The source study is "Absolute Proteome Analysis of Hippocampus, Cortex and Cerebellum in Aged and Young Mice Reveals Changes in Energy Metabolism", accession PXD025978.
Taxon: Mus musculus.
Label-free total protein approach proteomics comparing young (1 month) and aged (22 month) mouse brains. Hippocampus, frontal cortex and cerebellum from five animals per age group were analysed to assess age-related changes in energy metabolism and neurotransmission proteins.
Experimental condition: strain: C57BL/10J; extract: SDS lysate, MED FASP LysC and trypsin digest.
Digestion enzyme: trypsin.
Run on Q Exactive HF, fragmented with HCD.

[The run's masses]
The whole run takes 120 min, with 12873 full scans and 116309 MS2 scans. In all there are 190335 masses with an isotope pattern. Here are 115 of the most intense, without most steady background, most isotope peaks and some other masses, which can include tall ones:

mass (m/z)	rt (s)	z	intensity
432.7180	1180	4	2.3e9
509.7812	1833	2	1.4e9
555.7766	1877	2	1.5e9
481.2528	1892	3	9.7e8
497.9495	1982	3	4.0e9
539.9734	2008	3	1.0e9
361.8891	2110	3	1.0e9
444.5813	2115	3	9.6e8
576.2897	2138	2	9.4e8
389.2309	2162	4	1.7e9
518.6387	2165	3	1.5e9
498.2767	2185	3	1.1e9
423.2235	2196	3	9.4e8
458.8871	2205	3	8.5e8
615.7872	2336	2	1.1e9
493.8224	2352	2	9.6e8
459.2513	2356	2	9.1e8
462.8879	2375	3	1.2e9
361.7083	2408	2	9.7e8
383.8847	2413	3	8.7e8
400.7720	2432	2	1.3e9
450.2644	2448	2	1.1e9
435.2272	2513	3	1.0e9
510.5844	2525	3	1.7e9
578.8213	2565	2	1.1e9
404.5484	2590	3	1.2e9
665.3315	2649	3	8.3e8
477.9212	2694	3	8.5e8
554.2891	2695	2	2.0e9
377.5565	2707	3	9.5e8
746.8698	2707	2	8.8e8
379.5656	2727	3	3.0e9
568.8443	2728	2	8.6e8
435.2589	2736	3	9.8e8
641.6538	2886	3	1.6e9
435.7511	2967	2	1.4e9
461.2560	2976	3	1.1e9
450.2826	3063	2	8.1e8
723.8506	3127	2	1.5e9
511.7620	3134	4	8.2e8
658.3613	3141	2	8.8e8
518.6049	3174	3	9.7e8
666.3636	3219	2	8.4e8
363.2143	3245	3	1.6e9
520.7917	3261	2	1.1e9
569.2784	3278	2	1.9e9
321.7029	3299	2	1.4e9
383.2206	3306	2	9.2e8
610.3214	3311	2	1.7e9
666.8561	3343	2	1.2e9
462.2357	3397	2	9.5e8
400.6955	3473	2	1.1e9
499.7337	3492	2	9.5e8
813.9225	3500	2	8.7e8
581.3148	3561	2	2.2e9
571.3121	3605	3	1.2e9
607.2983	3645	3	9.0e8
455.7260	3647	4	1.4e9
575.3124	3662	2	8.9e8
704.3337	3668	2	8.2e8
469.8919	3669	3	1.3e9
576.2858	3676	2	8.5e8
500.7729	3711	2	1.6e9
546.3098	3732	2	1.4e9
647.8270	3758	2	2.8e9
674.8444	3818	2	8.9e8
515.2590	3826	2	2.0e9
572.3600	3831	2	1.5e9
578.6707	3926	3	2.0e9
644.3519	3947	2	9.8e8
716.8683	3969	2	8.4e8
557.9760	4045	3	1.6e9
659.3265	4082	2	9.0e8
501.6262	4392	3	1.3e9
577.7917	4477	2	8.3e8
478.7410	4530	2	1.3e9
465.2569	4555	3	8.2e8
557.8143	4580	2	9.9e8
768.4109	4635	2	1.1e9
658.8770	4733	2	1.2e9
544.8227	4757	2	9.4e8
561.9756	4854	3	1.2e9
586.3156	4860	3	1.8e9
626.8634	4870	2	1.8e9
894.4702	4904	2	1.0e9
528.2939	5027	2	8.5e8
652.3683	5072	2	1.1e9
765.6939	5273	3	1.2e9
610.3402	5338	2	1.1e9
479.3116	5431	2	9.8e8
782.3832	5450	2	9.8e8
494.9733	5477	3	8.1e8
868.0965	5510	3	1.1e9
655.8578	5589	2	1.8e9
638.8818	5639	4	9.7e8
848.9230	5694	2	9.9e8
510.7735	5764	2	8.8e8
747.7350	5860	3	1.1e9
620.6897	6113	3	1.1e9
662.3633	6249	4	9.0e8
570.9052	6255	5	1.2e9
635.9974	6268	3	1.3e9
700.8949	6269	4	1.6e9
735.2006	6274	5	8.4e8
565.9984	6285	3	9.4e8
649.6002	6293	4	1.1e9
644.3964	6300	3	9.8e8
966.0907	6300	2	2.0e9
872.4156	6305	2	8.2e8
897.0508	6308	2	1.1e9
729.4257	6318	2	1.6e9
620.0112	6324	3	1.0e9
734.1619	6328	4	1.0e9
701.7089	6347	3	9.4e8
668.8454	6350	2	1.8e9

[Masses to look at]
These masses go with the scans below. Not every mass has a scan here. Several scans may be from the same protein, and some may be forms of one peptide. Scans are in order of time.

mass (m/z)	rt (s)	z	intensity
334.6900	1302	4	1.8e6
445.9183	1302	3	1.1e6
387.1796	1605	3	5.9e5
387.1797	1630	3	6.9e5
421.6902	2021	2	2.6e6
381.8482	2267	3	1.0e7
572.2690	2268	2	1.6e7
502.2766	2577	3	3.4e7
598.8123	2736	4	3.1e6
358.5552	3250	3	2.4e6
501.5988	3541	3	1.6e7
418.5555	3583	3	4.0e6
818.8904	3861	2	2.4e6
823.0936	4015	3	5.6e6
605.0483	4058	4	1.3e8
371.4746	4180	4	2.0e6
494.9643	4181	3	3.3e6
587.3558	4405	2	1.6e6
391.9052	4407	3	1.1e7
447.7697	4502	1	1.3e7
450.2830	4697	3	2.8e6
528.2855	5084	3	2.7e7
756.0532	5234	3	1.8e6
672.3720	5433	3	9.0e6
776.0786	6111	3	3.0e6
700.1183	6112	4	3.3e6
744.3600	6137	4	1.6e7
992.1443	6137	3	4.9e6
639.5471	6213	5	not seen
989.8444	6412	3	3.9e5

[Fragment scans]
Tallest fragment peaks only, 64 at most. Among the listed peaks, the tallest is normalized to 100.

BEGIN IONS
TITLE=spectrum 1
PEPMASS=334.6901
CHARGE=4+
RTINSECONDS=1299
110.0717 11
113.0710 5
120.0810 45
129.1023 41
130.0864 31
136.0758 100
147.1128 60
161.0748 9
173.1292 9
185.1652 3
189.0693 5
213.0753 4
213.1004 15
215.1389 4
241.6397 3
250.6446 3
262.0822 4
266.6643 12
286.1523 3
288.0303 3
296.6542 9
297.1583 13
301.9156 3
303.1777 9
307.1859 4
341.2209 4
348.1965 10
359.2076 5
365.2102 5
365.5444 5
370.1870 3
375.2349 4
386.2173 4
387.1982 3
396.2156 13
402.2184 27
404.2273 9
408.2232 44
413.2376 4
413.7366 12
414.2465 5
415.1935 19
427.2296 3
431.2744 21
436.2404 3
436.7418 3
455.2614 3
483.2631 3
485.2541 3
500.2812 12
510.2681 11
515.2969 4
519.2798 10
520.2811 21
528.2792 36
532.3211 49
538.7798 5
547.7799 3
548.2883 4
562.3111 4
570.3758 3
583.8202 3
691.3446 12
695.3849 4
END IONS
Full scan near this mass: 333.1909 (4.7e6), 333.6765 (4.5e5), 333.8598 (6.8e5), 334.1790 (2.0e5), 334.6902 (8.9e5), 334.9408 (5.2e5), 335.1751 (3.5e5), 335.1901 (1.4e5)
Proposed peptides:
1. LERELYTQRK (99%)
Fragment matches: 129.1023 (y1-H2O), 130.0864 (y1-NH3), 136.0758 (imm. Y), 147.1128 (y1), 215.1389 (a2), 266.6643 (y4++), 286.1523 (ER internal), 348.1965 (y5++), 365.2102 (y8+++), 365.5444 (y8+++ isotope), 386.2173 (TQR internal), 408.2232 (y9+++), 414.2465 (y3-NH3), 415.1935 (ERE internal), 431.2744 (y3), 500.2812 (a4), 510.2681 (b4-H2O), 515.2969 (y4-NH3), 528.2792 (b4), 532.3211 (y4), 695.3849 (y5)

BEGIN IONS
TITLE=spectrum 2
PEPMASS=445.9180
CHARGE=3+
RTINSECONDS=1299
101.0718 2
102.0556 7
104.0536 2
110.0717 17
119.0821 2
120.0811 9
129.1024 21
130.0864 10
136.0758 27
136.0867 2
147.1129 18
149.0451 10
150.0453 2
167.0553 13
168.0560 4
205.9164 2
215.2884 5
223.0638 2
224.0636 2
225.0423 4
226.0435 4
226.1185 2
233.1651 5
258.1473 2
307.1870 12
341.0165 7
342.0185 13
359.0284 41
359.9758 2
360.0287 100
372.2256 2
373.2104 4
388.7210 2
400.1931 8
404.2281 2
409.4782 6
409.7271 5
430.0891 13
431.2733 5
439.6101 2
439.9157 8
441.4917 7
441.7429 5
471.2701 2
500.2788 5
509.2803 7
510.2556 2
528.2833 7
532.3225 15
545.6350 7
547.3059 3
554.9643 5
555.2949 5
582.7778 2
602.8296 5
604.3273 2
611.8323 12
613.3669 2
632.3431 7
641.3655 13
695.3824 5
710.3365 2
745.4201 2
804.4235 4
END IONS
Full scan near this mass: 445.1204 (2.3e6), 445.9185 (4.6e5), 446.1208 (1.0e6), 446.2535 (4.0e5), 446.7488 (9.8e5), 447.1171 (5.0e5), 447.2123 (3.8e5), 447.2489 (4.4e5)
The same neutral mass as scan 1, in a different charge state and at about the same time. The peaks in common include that scan's b4, y1, y3, y4 and y5.
Proposed peptides:
1. LERELYTQRK (99%)
Fragment matches: 101.0718 (imm. Q), 102.0556 (imm. E), 129.1024 (y1-H2O), 130.0864 (y1-NH3), 136.0758 (imm. Y), 147.1129 (y1), 258.1473 (y4-NH3++), 431.2733 (y3), 439.9157 (p-H2O+++), 528.2833 (b4), 532.3225 (y4), 547.3059 (y8++), 602.8296 (y9-H2O++), 611.8323 (y9++), 613.3669 (a5), 641.3655 (b5), 695.3824 (y5), 804.4235 (b6)

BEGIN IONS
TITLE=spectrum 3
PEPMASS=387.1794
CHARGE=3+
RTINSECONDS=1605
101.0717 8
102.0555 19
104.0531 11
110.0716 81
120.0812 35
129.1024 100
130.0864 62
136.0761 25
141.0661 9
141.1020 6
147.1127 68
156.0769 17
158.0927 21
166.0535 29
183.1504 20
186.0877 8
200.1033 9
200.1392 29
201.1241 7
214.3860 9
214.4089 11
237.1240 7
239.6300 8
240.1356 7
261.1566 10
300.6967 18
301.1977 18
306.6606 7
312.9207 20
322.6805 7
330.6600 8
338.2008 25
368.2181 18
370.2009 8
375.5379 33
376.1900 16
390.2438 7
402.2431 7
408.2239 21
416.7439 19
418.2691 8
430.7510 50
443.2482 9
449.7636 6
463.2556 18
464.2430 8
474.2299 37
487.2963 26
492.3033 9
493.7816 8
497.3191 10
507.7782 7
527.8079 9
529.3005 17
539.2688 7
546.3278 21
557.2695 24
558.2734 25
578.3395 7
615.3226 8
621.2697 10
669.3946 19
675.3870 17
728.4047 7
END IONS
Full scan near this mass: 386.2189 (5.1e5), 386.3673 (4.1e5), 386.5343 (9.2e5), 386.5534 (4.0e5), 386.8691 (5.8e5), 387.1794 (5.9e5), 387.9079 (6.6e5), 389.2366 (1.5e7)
Proposed peptides:
1. RTTDM(+15.99)MFGGK (95%)
Fragment matches: 104.0531 (imm. M), 120.0812 (imm. F), 129.1024 (y1-H2O), 130.0864 (y1-NH3), 147.1127 (y1), 261.1566 (y3), 408.2239 (y4), 474.2299 (b4), 539.2688 (y5), 557.2695 (b5-CH4SO), 621.2697 (b5)

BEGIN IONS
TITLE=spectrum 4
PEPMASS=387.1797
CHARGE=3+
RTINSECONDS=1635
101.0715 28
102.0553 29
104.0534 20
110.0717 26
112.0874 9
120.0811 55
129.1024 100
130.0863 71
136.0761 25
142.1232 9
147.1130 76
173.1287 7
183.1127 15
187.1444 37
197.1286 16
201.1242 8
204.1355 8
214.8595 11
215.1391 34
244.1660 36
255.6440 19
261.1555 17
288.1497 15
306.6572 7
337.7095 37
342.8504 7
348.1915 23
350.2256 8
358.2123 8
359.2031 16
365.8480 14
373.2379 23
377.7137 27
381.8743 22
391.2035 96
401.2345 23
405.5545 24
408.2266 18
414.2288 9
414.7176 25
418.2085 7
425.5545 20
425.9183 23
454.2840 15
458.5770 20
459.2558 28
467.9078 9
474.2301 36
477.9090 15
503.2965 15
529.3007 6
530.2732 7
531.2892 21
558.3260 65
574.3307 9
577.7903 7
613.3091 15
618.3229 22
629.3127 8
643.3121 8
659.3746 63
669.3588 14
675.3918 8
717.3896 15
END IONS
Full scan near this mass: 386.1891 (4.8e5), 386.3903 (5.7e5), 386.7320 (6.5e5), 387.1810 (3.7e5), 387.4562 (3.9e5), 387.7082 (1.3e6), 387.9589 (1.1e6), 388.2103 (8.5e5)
Same precursor as scan 3. A modification may sit on another residue here, which would move the fragments between the two sites. Shared peaks include that scan's b4, y1, y3 and y4.
Proposed peptides:
1. RTTDMM(+15.99)FGGK (50%)
2. RTTDM(+15.99)MFGGK (45%)
Fragment matches for the first candidate: 104.0534 (imm. M), 112.0874 (imm. R-NH3), 120.0811 (imm. F), 129.1024 (y1-H2O), 130.0863 (y1-NH3), 147.1130 (y1), 204.1355 (y2), 261.1555 (y3), 359.2031 (b3), 365.8480 (p-CH4SO+++), 408.2266 (y4), 474.2301 (b4)
Another precursor seems to contribute: RMIETAQVDERAK [z=4] - 288.1497 (b2), 401.2345 (b3), 503.2965 (y4), 530.2732 (b4), 618.3229 (y5), 717.3896 (y6)

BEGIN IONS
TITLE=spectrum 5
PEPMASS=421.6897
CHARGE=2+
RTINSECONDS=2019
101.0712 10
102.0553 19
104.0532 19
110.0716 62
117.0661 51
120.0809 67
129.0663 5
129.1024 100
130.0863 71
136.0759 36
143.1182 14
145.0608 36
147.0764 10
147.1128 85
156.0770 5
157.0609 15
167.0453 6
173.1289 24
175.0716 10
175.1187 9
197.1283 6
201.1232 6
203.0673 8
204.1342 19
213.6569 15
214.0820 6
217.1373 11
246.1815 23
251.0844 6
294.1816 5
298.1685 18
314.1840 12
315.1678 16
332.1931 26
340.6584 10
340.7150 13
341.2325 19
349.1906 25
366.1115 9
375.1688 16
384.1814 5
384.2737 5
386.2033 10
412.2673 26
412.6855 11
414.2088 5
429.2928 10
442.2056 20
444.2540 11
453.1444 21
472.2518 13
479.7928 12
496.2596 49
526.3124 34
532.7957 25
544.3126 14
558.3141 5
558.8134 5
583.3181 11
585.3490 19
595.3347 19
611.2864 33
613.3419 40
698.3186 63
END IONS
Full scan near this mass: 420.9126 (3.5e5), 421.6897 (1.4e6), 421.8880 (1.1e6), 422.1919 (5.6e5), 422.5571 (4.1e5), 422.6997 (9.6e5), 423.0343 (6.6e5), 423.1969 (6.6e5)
Proposed peptides:
1. GSSDFCVK (99%)
Fragment matches: 117.0661 (a2), 120.0809 (imm. F), 129.1024 (y1-H2O), 130.0863 (y1-NH3), 145.0608 (b2), 147.1128 (y1), 214.0820 (b3-H2O), 246.1815 (y2), 340.6584 (y6-H2O++), 349.1906 (y3), 366.1115 (DFC internal), 412.6855 (p-H2O++), 453.1444 (SDFC internal), 496.2596 (y4), 611.2864 (y5), 698.3186 (y6)

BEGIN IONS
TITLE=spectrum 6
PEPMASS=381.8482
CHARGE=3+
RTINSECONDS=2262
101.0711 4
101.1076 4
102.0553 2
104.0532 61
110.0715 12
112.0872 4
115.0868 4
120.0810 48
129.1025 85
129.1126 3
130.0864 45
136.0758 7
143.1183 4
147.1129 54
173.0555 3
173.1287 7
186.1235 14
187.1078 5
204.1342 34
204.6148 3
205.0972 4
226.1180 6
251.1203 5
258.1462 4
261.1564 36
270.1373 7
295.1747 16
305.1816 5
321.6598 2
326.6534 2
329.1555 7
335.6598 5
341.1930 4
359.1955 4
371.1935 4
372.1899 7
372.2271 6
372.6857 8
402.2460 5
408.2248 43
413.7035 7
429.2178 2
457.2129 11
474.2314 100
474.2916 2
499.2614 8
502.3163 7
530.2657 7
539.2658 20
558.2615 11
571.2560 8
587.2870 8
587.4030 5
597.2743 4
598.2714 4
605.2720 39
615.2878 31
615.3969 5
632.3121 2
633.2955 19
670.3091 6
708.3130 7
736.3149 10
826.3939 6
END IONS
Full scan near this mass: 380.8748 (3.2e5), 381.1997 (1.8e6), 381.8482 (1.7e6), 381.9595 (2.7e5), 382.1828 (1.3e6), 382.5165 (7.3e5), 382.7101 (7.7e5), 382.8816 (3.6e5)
Relative to scan 3, this peptide measures about 15.99 Da lighter. Shared peaks include that scan's b4, y1, y3, y4 and y5. Shifted by that mass: that scan's b5 to 605.2720.
Proposed peptides:
1. RTTDMMFGGK (99%)
Fragment matches: 101.1076 (imm. K), 104.0532 (imm. M), 112.0872 (imm. R-NH3), 120.0810 (imm. F), 129.1025 (y1-H2O), 129.1126 (a1), 130.0864 (y1-NH3), 147.1129 (y1), 186.1235 (y2-H2O), 187.1078 (y2-NH3), 204.1342 (y2), 204.6148 (y4++), 205.0972 (FG internal), 261.1564 (y3), 270.1373 (y5++), 335.6598 (y6++), 341.1930 (b3-H2O), 408.2248 (y4), 474.2314 (b4), 539.2658 (y5), 605.2720 (b5), 670.3091 (y6), 708.3130 (a6), 736.3149 (b6)

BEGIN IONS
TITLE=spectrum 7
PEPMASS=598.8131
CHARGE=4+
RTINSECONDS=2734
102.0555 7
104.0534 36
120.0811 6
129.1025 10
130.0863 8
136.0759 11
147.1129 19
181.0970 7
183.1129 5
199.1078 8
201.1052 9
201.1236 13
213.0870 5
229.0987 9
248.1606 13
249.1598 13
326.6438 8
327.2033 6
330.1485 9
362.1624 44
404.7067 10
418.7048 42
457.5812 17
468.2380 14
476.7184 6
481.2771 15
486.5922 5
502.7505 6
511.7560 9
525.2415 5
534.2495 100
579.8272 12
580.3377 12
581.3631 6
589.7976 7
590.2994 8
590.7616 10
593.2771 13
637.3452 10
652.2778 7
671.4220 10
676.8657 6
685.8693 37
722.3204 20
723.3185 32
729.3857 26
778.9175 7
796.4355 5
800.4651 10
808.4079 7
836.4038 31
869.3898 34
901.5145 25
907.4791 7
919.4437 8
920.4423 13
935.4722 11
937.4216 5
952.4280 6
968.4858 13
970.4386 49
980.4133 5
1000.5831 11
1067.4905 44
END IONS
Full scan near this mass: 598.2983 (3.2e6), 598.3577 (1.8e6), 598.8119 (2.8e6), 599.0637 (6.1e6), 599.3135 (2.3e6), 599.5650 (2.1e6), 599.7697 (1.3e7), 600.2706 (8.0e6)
Proposed peptides:
1. HRDGGEALVSPDGTVTEAPRTVK (99%)
Fragment matches: 102.0555 (imm. E), 129.1025 (y1-H2O), 130.0863 (y1-NH3), 147.1129 (y1), 183.1129 (TV-H2O internal), 201.1236 (TV internal), 213.0870 (PD internal), 326.6438 (b6++), 362.1624 (b7++), 418.7048 (b8++), 457.5812 (y13+++), 468.2380 (b9++), 486.5922 (y14+++), 502.7505 (b10-H2O++), 511.7560 (b10++), 579.8272 (y11++), 637.3452 (y12++), 652.2778 (b6), 671.4220 (y6), 676.8657 (y13-H2O++), 685.8693 (y13++), 723.3185 (b7), 729.3857 (y14++), 778.9175 (y15++), 800.4651 (y7), 808.4079 (a8), 836.4038 (b8), 901.5145 (y8), 907.4791 (a9), 935.4722 (b9), 1000.5831 (y9)
Another precursor seems to contribute: MPTFESEETK [z=2] - 229.0987 (b2), 248.1606 (y2), 330.1485 (b3), 593.2771 (y5), 722.3204 (y6), 869.3898 (y7), 970.4386 (y8), 1067.4905 (y9)

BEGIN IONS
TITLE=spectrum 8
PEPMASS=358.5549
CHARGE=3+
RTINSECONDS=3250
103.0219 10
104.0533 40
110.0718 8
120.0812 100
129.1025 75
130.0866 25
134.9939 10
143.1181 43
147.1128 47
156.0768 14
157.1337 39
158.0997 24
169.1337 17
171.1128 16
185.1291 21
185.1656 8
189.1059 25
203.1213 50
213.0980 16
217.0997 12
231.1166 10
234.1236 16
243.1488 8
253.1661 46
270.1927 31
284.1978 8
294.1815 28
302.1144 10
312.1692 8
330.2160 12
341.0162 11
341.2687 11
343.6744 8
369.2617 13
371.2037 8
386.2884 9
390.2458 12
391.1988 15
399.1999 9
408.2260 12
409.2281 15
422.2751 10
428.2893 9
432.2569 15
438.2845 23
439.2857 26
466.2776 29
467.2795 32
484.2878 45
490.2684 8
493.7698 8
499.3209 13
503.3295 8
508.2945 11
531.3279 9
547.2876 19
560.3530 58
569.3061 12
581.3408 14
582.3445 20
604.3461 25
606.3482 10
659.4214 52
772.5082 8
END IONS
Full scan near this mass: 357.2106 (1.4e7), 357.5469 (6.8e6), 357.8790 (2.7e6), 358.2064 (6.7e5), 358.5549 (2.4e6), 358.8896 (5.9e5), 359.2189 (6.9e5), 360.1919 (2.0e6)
Proposed peptides:
1. MVAIVGLSRK (99%)
Fragment matches: 104.0533 (imm. M), 129.1025 (y1-H2O), 130.0866 (y1-NH3), 147.1128 (y1), 203.1213 (a2), 231.1166 (b2), 284.1978 (VAI internal), 330.2160 (y6++), 390.2458 (y3), 422.2751 (y8++), 503.3295 (y4), 560.3530 (y5), 659.4214 (y6), 772.5082 (y7)

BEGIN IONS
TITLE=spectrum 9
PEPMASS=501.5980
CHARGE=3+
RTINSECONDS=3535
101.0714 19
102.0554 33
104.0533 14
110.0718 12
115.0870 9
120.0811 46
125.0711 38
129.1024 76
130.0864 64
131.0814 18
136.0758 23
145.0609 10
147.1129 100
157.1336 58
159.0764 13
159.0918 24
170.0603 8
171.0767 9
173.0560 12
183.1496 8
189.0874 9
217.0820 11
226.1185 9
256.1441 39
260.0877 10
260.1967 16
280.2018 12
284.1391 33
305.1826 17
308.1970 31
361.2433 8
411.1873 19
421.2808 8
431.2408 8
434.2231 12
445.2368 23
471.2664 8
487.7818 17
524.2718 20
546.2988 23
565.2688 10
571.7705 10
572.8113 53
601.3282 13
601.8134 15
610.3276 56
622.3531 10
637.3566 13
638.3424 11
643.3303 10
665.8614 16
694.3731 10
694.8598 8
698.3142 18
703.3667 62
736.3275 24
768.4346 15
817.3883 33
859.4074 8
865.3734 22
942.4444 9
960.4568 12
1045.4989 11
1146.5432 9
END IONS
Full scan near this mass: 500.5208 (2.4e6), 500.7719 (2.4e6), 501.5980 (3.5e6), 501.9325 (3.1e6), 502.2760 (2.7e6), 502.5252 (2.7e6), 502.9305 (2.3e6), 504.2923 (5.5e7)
Proposed peptides:
1. DGSVPRDSGAMLGLK (90%)
2. PWQGGRSMLETIK (5%)
Fragment matches for the first candidate: 104.0533 (imm. M), 129.1024 (y1-H2O), 130.0864 (y1-NH3), 145.0609 (a2), 147.1129 (y1), 173.0560 (b2), 260.0877 (b3), 260.1967 (y2), 572.8113 (y11++), 665.8614 (y13++), 694.3731 (y14++)
Another precursor seems to contribute: TDPPIIEGNMESAK [z=3] - 217.0820 (b2), 305.1826 (y3), 411.1873 (b4), 434.2231 (y4), 524.2718 (b5), 565.2688 (y5), 637.3566 (b6), 736.3275 (y7), 865.3734 (y8)

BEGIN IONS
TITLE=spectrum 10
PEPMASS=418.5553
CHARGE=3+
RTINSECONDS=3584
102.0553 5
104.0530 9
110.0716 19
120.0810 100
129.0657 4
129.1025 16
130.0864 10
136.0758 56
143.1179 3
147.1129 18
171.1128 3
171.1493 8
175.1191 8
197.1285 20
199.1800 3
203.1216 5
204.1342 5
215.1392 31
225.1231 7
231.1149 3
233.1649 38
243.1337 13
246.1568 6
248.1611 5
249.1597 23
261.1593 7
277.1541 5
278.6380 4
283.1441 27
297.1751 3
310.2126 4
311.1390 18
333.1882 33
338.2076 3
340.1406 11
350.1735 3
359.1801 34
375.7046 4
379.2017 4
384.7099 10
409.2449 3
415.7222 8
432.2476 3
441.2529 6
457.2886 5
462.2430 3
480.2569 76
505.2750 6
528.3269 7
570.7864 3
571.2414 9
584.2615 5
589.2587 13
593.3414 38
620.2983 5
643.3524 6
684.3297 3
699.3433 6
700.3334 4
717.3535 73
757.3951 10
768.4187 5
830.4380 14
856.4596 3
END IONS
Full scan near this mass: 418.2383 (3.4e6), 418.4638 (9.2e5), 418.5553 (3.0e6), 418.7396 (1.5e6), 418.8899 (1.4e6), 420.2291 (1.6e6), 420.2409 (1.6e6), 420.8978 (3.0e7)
Proposed peptides:
1. IYFLPDRSDK (99%)
Fragment matches: 120.0810 (imm. F), 129.1025 (y1-H2O), 130.0864 (y1-NH3), 136.0758 (imm. Y), 147.1129 (y1), 233.1649 (FL-CO internal), 249.1597 (a2), 261.1593 (FL internal), 277.1541 (b2), 283.1441 (YF-CO internal), 311.1390 (YF internal), 350.1735 (y6-H2O++), 359.1801 (y6++), 415.7222 (y7++), 505.2750 (y4), 570.7864 (y9++), 620.2983 (y5), 699.3433 (y6-H2O), 717.3535 (y6), 830.4380 (y7)
Another precursor seems to contribute: HWPFM(+15.99)VVNDAGRPK [z=4] - 457.2886 (y4), 528.3269 (y5), 643.3524 (y6), 757.3951 (y7), 856.4596 (y8)

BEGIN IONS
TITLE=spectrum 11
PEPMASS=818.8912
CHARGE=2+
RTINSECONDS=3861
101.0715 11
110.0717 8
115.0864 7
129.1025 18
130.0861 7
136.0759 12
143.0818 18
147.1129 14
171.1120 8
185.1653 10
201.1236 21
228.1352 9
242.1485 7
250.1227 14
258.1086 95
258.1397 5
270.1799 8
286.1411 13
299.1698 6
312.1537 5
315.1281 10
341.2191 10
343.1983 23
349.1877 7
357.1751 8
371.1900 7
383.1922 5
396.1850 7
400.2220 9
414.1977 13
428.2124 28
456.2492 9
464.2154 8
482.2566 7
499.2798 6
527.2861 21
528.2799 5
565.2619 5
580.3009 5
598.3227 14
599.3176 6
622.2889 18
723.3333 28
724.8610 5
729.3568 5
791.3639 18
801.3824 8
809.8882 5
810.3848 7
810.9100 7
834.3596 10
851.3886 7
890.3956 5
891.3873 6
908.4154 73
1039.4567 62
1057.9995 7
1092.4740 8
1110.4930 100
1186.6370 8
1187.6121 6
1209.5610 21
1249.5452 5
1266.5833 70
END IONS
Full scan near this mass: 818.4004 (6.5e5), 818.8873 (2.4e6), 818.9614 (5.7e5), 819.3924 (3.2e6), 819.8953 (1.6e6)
Proposed peptides:
1. AADIGVAMGQTGTDVCK (99%)
Fragment matches: 101.0715 (imm. Q), 115.0864 (a2), 129.1025 (y1-H2O), 130.0861 (y1-NH3), 143.0818 (b2), 147.1129 (y1), 171.1120 (IG internal), 228.1352 (GVA internal), 250.1227 (y2), 258.1086 (b3), 270.1799 (IGV internal), 286.1411 (DIG internal), 341.2191 (IGVA internal), 343.1983 (a4), 349.1877 (y3), 357.1751 (ADIG internal), 371.1900 (b4), 400.2220 (a5), 428.2124 (b5), 464.2154 (y4), 527.2861 (b6), 565.2619 (y5), 580.3009 (b7-H2O), 598.3227 (b7), 622.2889 (y6), 723.3333 (y7), 729.3568 (b8), 809.8882 (p-H2O++), 810.3848 (p-NH3++), 834.3596 (y8-NH3), 851.3886 (y8), 890.3956 (y9-H2O), 891.3873 (y9-NH3), 908.4154 (y9), 1039.4567 (y10), 1092.4740 (y11-H2O), 1110.4930 (y11), 1209.5610 (y12), 1249.5452 (y13-NH3), 1266.5833 (y13)

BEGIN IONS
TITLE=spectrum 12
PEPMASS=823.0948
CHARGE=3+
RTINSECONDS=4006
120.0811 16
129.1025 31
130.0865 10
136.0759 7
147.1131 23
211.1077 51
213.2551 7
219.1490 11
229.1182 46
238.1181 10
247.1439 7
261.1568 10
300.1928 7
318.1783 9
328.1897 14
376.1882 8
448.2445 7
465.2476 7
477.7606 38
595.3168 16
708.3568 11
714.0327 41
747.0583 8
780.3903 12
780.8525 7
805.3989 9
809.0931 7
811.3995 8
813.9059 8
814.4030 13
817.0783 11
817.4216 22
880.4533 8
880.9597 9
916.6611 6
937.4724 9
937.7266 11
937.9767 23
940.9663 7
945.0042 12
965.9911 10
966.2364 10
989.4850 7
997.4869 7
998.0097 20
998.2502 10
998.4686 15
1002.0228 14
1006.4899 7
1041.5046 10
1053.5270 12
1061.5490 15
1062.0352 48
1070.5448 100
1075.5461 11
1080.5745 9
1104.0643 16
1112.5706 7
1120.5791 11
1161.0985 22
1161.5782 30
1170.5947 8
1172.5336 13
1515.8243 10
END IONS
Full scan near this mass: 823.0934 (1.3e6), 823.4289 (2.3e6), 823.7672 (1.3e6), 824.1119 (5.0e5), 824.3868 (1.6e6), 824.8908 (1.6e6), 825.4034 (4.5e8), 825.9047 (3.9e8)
Proposed peptides:
1. (+42.01)-SVVPPNRSQTGWPRGVNQFGNK (90%)
Fragment matches: 120.0811 (imm. F), 129.1025 (y1-H2O), 130.0865 (y1-NH3), 147.1131 (y1), 211.1077 (b2-H2O), 229.1182 (b2), 261.1568 (y2), 300.1928 (a3), 318.1783 (y3), 328.1897 (b3), 465.2476 (y4), 714.0327 (y19+++), 747.0583 (y20+++), 817.0783 (p-H2O+++), 817.4216 (p-NH3+++), 880.9597 (b16++), 937.9767 (b17++), 1002.0228 (b18++), 1061.5490 (y19-H2O++), 1062.0352 (y19-NH3++), 1070.5448 (y19++), 1075.5461 (b19++), 1104.0643 (b20++), 1161.0985 (b21++)

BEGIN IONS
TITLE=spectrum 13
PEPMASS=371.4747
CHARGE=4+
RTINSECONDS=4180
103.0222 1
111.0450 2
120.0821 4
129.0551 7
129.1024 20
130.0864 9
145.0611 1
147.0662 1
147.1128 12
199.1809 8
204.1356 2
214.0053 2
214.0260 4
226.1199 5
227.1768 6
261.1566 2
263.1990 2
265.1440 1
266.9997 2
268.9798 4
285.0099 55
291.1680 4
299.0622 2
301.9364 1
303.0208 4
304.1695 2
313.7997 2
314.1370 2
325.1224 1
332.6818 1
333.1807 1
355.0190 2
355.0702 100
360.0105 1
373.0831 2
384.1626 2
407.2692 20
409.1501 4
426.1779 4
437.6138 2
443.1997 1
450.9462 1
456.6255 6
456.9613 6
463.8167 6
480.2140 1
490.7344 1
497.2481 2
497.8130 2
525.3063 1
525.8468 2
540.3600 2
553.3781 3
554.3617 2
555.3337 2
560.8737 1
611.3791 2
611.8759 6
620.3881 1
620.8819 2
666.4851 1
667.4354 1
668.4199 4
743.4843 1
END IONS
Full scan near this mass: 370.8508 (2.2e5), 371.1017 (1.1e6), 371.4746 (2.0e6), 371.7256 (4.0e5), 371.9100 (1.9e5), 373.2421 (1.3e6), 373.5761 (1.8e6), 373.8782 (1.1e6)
Proposed peptides:
1. DGDRLIGRILLNK (98%)
Fragment matches: 129.1024 (y1-H2O), 130.0864 (y1-NH3), 145.0611 (a2), 147.1128 (y1), 261.1566 (y2), 407.2692 (y7++), 426.1779 (b4-H2O), 437.6138 (y11+++), 456.6255 (y12+++), 456.9613 (y12+++ isotope), 463.8167 (y8++), 555.3337 (b10++), 611.8759 (b11++)

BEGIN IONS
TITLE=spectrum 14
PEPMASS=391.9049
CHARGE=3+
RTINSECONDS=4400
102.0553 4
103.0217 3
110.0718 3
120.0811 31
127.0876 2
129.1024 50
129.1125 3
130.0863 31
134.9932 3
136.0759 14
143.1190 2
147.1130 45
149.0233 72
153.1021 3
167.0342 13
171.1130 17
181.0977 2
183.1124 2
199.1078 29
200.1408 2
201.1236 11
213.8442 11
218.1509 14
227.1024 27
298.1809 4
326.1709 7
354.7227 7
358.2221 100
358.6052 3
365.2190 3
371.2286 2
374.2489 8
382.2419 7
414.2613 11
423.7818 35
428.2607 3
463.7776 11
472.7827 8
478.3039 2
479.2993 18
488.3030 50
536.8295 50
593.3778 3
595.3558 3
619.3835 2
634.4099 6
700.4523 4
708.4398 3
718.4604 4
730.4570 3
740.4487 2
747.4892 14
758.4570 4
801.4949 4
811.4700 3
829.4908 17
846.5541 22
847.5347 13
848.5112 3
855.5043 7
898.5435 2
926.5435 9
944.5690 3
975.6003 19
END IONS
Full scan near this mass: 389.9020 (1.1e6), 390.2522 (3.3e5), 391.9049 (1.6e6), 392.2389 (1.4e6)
Proposed peptides:
1. TPEVIRLFAK (99%)
Fragment matches: 102.0553 (imm. E), 120.0811 (imm. F), 129.1024 (y1-H2O), 129.1125 (imm. R), 130.0863 (y1-NH3), 147.1130 (y1), 171.1130 (a2), 181.0977 (b2-H2O), 183.1124 (y3++), 199.1078 (b2), 200.1408 (y2-H2O), 201.1236 (y2-NH3), 218.1509 (y2), 227.1024 (PE internal), 326.1709 (PEV internal), 358.2221 (y9+++), 365.2190 (y3), 374.2489 (y6++), 423.7818 (y7++), 478.3039 (y4), 479.2993 (y8-H2O++), 488.3030 (y8++), 536.8295 (y9++), 595.3558 (PEVIR internal), 634.4099 (y5), 708.4398 (PEVIRL internal), 730.4570 (y6-NH3), 747.4892 (y6), 846.5541 (y7), 975.6003 (y8)

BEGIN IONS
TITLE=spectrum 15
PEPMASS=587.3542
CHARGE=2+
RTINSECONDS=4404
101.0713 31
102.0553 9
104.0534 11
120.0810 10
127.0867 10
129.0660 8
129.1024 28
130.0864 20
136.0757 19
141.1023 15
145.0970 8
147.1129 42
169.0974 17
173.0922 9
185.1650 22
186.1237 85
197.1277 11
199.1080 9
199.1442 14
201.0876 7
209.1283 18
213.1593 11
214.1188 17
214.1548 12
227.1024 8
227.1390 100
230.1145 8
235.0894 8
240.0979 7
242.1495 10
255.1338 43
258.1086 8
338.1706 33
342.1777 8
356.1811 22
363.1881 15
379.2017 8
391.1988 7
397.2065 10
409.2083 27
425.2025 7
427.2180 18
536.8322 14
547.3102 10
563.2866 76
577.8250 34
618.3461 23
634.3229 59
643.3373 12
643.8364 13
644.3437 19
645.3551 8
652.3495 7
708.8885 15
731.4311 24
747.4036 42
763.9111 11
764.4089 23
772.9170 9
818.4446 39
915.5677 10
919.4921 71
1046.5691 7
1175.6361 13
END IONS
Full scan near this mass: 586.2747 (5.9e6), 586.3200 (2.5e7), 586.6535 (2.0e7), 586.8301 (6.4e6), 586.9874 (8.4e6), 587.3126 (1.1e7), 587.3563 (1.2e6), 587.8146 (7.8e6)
The same neutral mass as scan 14, in a different charge state and at about the same time. The peaks in common include that scan's b2, y1 and y9++.
Proposed peptides:
1. TPEVIRLFAK (90%)
Fragment matches: 102.0553 (imm. E), 120.0810 (imm. F), 129.1024 (y1-H2O), 130.0864 (y1-NH3), 147.1129 (y1), 199.1080 (b2), 409.2083 (b4-H2O), 427.2180 (b4), 536.8322 (y9++)
Another precursor seems to contribute: QEALLAAISEK [z=2] - 258.1086 (b2), 363.1881 (y3), 547.3102 (y5), 618.3461 (y6), 731.4311 (y7)

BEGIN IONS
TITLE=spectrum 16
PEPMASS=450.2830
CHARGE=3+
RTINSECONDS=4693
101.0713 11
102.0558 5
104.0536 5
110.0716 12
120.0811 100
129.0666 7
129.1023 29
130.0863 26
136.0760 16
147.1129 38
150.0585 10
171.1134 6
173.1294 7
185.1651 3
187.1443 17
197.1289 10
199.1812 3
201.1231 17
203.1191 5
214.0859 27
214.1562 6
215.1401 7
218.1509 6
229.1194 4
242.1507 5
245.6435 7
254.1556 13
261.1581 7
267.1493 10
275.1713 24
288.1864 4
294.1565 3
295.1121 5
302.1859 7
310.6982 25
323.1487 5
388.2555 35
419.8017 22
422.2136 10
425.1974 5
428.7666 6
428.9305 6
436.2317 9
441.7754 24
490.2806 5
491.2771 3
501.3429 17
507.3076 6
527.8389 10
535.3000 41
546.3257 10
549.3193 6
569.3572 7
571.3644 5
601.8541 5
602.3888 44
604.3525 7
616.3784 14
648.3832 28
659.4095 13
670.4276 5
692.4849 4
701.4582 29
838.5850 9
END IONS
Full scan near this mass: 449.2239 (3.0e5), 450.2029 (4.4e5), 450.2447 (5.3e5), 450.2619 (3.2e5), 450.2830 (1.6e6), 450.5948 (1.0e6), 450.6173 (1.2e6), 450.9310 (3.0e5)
Proposed peptides:
1. VGHQLIVTILGAK (99%)
Fragment matches: 101.0713 (imm. Q), 110.0716 (imm. H), 129.0666 (GA internal), 129.1023 (a2), 130.0863 (y1-NH3), 147.1129 (y1), 171.1134 (LG internal), 187.1443 (TI-CO internal), 197.1289 (TI-H2O internal), 201.1231 (y2-NH3), 214.1562 (QL-CO internal), 215.1401 (TI internal), 218.1509 (y2), 242.1507 (QL internal), 275.1713 (y3), 294.1565 (b3), 323.1487 (GHQ internal), 388.2555 (y4), 422.2136 (b4), 436.2317 (GHQL internal), 501.3429 (y5), 507.3076 (a5), 535.3000 (b5), 602.3888 (y6), 616.3784 (y12-H2O++), 648.3832 (b6), 701.4582 (y7)

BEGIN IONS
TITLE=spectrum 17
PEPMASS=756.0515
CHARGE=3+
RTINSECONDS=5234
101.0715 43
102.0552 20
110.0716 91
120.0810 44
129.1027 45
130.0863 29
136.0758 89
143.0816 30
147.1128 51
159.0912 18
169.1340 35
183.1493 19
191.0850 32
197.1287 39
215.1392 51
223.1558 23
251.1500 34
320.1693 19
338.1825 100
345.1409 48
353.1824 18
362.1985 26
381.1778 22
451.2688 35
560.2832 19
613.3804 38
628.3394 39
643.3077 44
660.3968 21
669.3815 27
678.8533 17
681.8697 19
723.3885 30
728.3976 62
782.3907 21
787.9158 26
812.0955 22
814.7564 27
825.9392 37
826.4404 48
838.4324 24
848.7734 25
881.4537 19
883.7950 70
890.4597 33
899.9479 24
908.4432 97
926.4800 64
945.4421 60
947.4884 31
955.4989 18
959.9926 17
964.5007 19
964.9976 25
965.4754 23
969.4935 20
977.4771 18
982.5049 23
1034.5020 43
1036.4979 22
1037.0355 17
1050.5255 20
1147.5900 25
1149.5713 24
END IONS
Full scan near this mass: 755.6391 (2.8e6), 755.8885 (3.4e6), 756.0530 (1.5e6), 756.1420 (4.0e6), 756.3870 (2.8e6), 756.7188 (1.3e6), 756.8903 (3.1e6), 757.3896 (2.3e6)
Proposed peptides:
1. SLHLPTFDAHLTELTDEQAK (90%)
Fragment matches: 101.0715 (imm. Q), 102.0552 (imm. E), 110.0716 (imm. H), 120.0810 (imm. F), 129.1027 (y1-H2O), 130.0863 (y1-NH3), 147.1128 (y1), 320.1693 (b3-H2O), 338.1825 (b3), 451.2688 (b4), 560.2832 (b10++), 908.4432 (y16++), 964.5007 (b9-H2O), 964.9976 (y17++), 982.5049 (b9), 1034.5020 (y9), 1147.5900 (y10)

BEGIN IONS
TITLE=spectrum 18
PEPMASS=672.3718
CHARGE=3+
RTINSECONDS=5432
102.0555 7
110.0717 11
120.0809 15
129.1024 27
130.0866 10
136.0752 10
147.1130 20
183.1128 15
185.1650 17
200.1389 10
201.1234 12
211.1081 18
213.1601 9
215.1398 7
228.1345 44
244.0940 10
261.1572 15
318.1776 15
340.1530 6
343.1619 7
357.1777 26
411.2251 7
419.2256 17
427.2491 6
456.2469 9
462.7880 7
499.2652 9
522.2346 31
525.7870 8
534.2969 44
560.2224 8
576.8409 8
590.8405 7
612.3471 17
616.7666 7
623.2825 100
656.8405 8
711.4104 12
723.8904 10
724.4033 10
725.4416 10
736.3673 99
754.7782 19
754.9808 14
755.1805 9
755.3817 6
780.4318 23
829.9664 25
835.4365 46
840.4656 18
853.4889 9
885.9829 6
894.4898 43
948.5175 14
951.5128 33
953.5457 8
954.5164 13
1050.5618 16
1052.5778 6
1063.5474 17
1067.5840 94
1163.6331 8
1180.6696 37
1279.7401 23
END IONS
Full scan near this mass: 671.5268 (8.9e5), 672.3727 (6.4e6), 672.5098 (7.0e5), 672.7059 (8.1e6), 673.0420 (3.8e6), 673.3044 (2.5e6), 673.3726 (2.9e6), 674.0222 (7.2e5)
Proposed peptides:
1. LNEVIRQVDIVITCTGNK (99%)
Fragment matches: 102.0555 (imm. E), 129.1024 (y1-H2O), 130.0866 (y1-NH3), 147.1130 (y1), 185.1650 (VI-CO internal), 200.1389 (a2), 211.1081 (b2-NH3), 213.1601 (VI internal), 215.1398 (IT internal), 228.1345 (b2), 244.0940 (NE internal), 261.1572 (y2), 318.1776 (y3), 340.1530 (b3-NH3), 343.1619 (NEV internal), 357.1777 (b3), 419.2256 (y4), 427.2491 (b7++), 456.2469 (b4), 499.2652 (RQVD internal), 522.2346 (y5), 525.7870 (b9-NH3++), 534.2969 (b9++), 590.8405 (b10++), 623.2825 (y6), 723.8904 (y13++), 736.3673 (y7), 780.4318 (y14++), 829.9664 (y15++), 835.4365 (y8), 840.4656 (b15-H2O++), 853.4889 (b7), 885.9829 (y16-NH3++), 894.4898 (y16++), 948.5175 (y9), 951.5128 (y17++), 1050.5618 (b9-NH3), 1063.5474 (y10), 1067.5840 (b9), 1180.6696 (b10), 1279.7401 (b11)

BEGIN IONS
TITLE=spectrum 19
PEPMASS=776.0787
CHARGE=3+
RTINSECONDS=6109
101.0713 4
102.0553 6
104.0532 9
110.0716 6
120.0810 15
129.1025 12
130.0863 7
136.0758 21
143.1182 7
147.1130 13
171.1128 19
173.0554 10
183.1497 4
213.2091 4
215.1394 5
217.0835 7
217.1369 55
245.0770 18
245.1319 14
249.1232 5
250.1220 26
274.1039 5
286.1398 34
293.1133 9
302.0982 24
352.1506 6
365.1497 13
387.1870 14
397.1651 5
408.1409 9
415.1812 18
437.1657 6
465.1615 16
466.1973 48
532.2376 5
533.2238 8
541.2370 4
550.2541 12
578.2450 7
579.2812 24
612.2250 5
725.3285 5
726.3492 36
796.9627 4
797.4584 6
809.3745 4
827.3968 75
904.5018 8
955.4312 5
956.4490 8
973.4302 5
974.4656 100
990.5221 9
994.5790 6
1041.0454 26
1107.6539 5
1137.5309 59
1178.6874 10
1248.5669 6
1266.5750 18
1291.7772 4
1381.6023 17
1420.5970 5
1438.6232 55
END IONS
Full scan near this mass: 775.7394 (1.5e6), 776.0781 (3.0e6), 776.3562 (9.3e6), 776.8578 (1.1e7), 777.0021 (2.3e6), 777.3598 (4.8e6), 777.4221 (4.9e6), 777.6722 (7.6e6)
Proposed peptides:
1. MITGDSQETAIAIASRLGLYSK at M+1 (90%)
Fragment matches: 101.0713 (imm. Q), 102.0553 (imm. E), 104.0532 (imm. M), 129.1025 (y1-H2O), 130.0863 (y1-NH3), 136.0758 (imm. Y), 147.1130 (y1), 217.1369 (a2), 245.1319 (b2), 796.9627 (y15++), 797.4584 (y15++ isotope), 904.5018 (y17++), 990.5221 (y19++), 994.5790 (y9), 1041.0454 (y20++), 1107.6539 (y10), 1178.6874 (y11), 1291.7772 (y12)

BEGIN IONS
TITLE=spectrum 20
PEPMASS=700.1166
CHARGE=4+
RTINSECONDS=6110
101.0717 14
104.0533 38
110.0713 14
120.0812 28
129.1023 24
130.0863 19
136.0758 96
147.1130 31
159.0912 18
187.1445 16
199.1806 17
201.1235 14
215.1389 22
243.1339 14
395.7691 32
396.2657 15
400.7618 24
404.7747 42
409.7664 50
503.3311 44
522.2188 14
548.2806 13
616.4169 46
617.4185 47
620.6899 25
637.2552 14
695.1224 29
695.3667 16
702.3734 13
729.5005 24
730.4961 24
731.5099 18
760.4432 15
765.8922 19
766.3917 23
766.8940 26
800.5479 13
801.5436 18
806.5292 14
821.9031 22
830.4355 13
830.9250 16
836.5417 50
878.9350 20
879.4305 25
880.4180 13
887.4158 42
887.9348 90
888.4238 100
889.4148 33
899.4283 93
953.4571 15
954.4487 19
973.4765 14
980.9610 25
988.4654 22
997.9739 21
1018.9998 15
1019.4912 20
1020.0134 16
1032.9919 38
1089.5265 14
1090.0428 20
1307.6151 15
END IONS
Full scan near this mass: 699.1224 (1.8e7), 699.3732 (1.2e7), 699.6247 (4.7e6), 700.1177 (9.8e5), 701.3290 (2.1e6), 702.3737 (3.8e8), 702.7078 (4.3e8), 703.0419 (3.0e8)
Proposed peptides: unidentified

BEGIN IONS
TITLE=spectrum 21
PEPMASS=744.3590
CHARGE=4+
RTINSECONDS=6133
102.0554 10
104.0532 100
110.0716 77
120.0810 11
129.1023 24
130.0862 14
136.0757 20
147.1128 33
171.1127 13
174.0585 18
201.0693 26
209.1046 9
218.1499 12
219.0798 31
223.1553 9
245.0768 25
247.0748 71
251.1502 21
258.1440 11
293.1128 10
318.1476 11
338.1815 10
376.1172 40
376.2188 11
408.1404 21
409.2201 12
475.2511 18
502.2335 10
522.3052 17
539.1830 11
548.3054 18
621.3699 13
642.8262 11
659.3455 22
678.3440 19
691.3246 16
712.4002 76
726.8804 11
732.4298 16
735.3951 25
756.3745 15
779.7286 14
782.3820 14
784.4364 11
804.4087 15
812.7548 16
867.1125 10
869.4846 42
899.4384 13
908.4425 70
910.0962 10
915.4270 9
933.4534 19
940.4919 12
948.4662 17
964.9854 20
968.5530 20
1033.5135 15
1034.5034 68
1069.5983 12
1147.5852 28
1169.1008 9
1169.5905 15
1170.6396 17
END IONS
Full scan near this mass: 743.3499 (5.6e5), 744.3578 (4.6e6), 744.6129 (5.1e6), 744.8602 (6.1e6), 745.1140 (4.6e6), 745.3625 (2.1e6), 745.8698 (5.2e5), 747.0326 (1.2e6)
Relative to scan 17, this peptide measures about 708.27 Da heavier. The peaks in common include that scan's y1, y9, y10, y16++ and y17++.
Proposed peptides:
1. MDEYVASLHLPTFDAHLTELTDEQAK (99%)
Fragment matches: 102.0554 (imm. E), 104.0532 (imm. M), 110.0716 (imm. H), 120.0810 (imm. F), 129.1023 (y1-H2O), 130.0862 (y1-NH3), 136.0757 (imm. Y), 147.1128 (y1), 171.1127 (VA internal), 209.1046 (AH internal), 218.1499 (y2), 219.0798 (a2), 223.1553 (LH-CO internal), 245.0768 (DE internal), 247.0748 (b2), 251.1502 (LH internal), 258.1440 (VAS internal), 293.1128 (EY internal), 338.1815 (SLH internal), 376.1172 (b3), 408.1404 (DEY internal), 409.2201 (ASLH internal), 475.2511 (y4), 539.1830 (b4), 642.8262 (y11++), 678.3440 (y12++), 691.3246 (y6), 779.7286 (y21+++), 804.4087 (y7), 812.7548 (y22+++), 867.1125 (y23+++), 899.4384 (y16-H2O++), 908.4425 (y16++), 933.4534 (y8), 948.4662 (y25+++), 964.9854 (y17++), 1033.5135 (y18++), 1034.5034 (y9), 1147.5852 (y10), 1169.1008 (y21++)

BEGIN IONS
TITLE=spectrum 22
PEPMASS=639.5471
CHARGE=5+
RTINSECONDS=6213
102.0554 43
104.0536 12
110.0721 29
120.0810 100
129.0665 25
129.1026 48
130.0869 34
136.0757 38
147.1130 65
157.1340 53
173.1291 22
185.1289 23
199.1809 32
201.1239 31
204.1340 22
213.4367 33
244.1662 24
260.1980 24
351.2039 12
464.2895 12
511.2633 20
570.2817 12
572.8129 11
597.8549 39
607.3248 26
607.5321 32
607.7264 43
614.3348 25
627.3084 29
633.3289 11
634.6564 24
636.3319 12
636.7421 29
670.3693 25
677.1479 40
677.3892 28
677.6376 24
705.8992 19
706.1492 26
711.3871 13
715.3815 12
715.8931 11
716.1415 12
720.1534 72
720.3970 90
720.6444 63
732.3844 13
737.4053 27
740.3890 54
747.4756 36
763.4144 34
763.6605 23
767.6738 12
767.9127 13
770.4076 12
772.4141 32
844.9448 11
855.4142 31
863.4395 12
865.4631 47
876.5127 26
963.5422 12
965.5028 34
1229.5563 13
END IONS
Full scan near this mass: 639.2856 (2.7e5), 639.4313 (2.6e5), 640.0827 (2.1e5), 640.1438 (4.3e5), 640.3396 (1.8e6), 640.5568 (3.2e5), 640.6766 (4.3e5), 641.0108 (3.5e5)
Proposed peptides: no confident match

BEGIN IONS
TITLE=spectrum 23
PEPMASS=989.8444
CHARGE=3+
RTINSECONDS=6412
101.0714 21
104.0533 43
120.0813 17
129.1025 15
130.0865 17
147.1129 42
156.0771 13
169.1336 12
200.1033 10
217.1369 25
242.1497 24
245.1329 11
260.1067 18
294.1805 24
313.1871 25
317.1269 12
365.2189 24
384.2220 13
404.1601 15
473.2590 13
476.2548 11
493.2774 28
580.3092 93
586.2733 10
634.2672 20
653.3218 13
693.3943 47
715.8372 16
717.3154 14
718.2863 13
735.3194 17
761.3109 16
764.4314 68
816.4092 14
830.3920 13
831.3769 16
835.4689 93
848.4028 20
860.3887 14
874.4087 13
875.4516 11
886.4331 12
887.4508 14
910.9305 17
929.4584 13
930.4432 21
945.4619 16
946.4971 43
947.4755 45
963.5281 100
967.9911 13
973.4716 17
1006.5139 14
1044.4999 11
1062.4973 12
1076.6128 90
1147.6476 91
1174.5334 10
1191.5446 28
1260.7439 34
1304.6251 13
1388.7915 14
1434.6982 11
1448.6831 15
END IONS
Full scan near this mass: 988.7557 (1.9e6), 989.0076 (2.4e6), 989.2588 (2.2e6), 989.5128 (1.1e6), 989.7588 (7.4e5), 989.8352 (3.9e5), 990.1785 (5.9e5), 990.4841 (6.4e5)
Proposed peptides:
1. IMSGNMTLVDELSGMQLAIQAAISQAFK (99%)
Fragment matches: 101.0714 (imm. Q), 104.0533 (imm. M), 120.0813 (imm. F), 129.1025 (y1-H2O), 130.0865 (y1-NH3), 147.1129 (y1), 200.1033 (QA internal), 217.1369 (a2), 242.1497 (QL internal), 245.1329 (b2), 260.1067 (MQ internal), 294.1805 (y2), 313.1871 (QLA internal), 317.1269 (GMQ internal), 365.2189 (y3), 384.2220 (AIQA internal), 404.1601 (GNMT internal), 473.2590 (y9-H2O++), 476.2548 (y4-NH3), 493.2774 (y4), 580.3092 (y5), 634.2672 (b6), 693.3943 (y6), 718.2863 (b7-NH3), 735.3194 (b7), 764.4314 (y7), 830.3920 (b8-H2O), 831.3769 (b8-NH3), 835.4689 (y8), 848.4028 (b8), 929.4584 (b9-H2O), 930.4432 (b9-NH3), 946.4971 (y9-NH3), 947.4755 (b9), 963.5281 (y9), 1062.4973 (b10), 1076.6128 (y10), 1147.6476 (y11), 1191.5446 (b11), 1260.7439 (y12), 1304.6251 (b12), 1388.7915 (y13), 1448.6831 (b14)

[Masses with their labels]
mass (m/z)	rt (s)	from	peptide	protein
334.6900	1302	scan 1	LERELYTQRK	Lzic
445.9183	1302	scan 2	LERELYTQRK	Lzic
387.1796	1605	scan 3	RTTDM(+15.99)MFGGK	Ahcyl2
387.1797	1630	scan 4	RTTDMM(+15.99)FGGK (site uncertain)	Ahcyl2
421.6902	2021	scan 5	GSSDFCVK	Ahcyl2
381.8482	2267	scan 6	RTTDMMFGGK	Ahcyl2
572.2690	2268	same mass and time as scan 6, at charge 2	RTTDMMFGGK	Ahcyl2
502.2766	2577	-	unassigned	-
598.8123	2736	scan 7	HRDGGEALVSPDGTVTEAPRTVK	Ahcyl2
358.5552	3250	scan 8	MVAIVGLSRK	Rims2
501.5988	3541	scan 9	DGSVPRDSGAMLGLK	Rims2
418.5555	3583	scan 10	IYFLPDRSDK	Rims2
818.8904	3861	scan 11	AADIGVAMGQTGTDVCK	Atp2c1
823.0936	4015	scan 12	(+42.01)-SVVPPNRSQTGWPRGVNQFGNK	Nudt21
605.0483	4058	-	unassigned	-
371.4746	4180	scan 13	DGDRLIGRILLNK	Rims2
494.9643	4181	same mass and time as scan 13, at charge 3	DGDRLIGRILLNK	Rims2
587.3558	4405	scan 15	TPEVIRLFAK	Lzic
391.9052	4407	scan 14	TPEVIRLFAK	Lzic
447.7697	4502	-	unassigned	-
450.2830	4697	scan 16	VGHQLIVTILGAK	Rims2
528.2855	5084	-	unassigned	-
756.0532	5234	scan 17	SLHLPTFDAHLTELTDEQAK	Ahcyl2
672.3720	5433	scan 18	LNEVIRQVDIVITCTGNK	Ahcyl2
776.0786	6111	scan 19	MITGDSQETAIAIASRLGLYSK at M+1	Atp2c1
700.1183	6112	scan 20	unassigned	-
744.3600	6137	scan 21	MDEYVASLHLPTFDAHLTELTDEQAK	Ahcyl2
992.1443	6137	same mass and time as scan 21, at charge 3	MDEYVASLHLPTFDAHLTELTDEQAK	Ahcyl2
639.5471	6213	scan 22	unassigned	-
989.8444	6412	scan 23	IMSGNMTLVDELSGMQLAIQAAISQAFK	Lzic

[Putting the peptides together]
- Scans 1, 2, 14, 15 and 23: 3 peptides of Protein LZIC (Lzic, Q8K3C3). These scans cover residues 63-100 and 122-131 of its 190 residues.
- Scans 3, 4, 5, 6, 7, 17, 18 and 21: 6 peptides of Putative adenosylhomocysteinase 3 (Ahcyl2, Q68FL4). These scans cover residues 100-122, 184-191, 386-395, 443-460 and 571-596 of its 613 residues.
- Scans 8, 9, 10, 13 and 16: 5 peptides of Regulating synaptic membrane exocytosis protein 2 (Rims2, Q9EQZ7). These scans cover residues 661-673, 677-691, 827-839, 856-865 and 1273-1282 of its 1530 residues.
- Scans 11 and 19: 2 peptides of Calcium-transporting ATPase type 2C member 1 (Atp2c1, Q80XR2). These scans cover residues 567-588 and 653-669 of its 918 residues.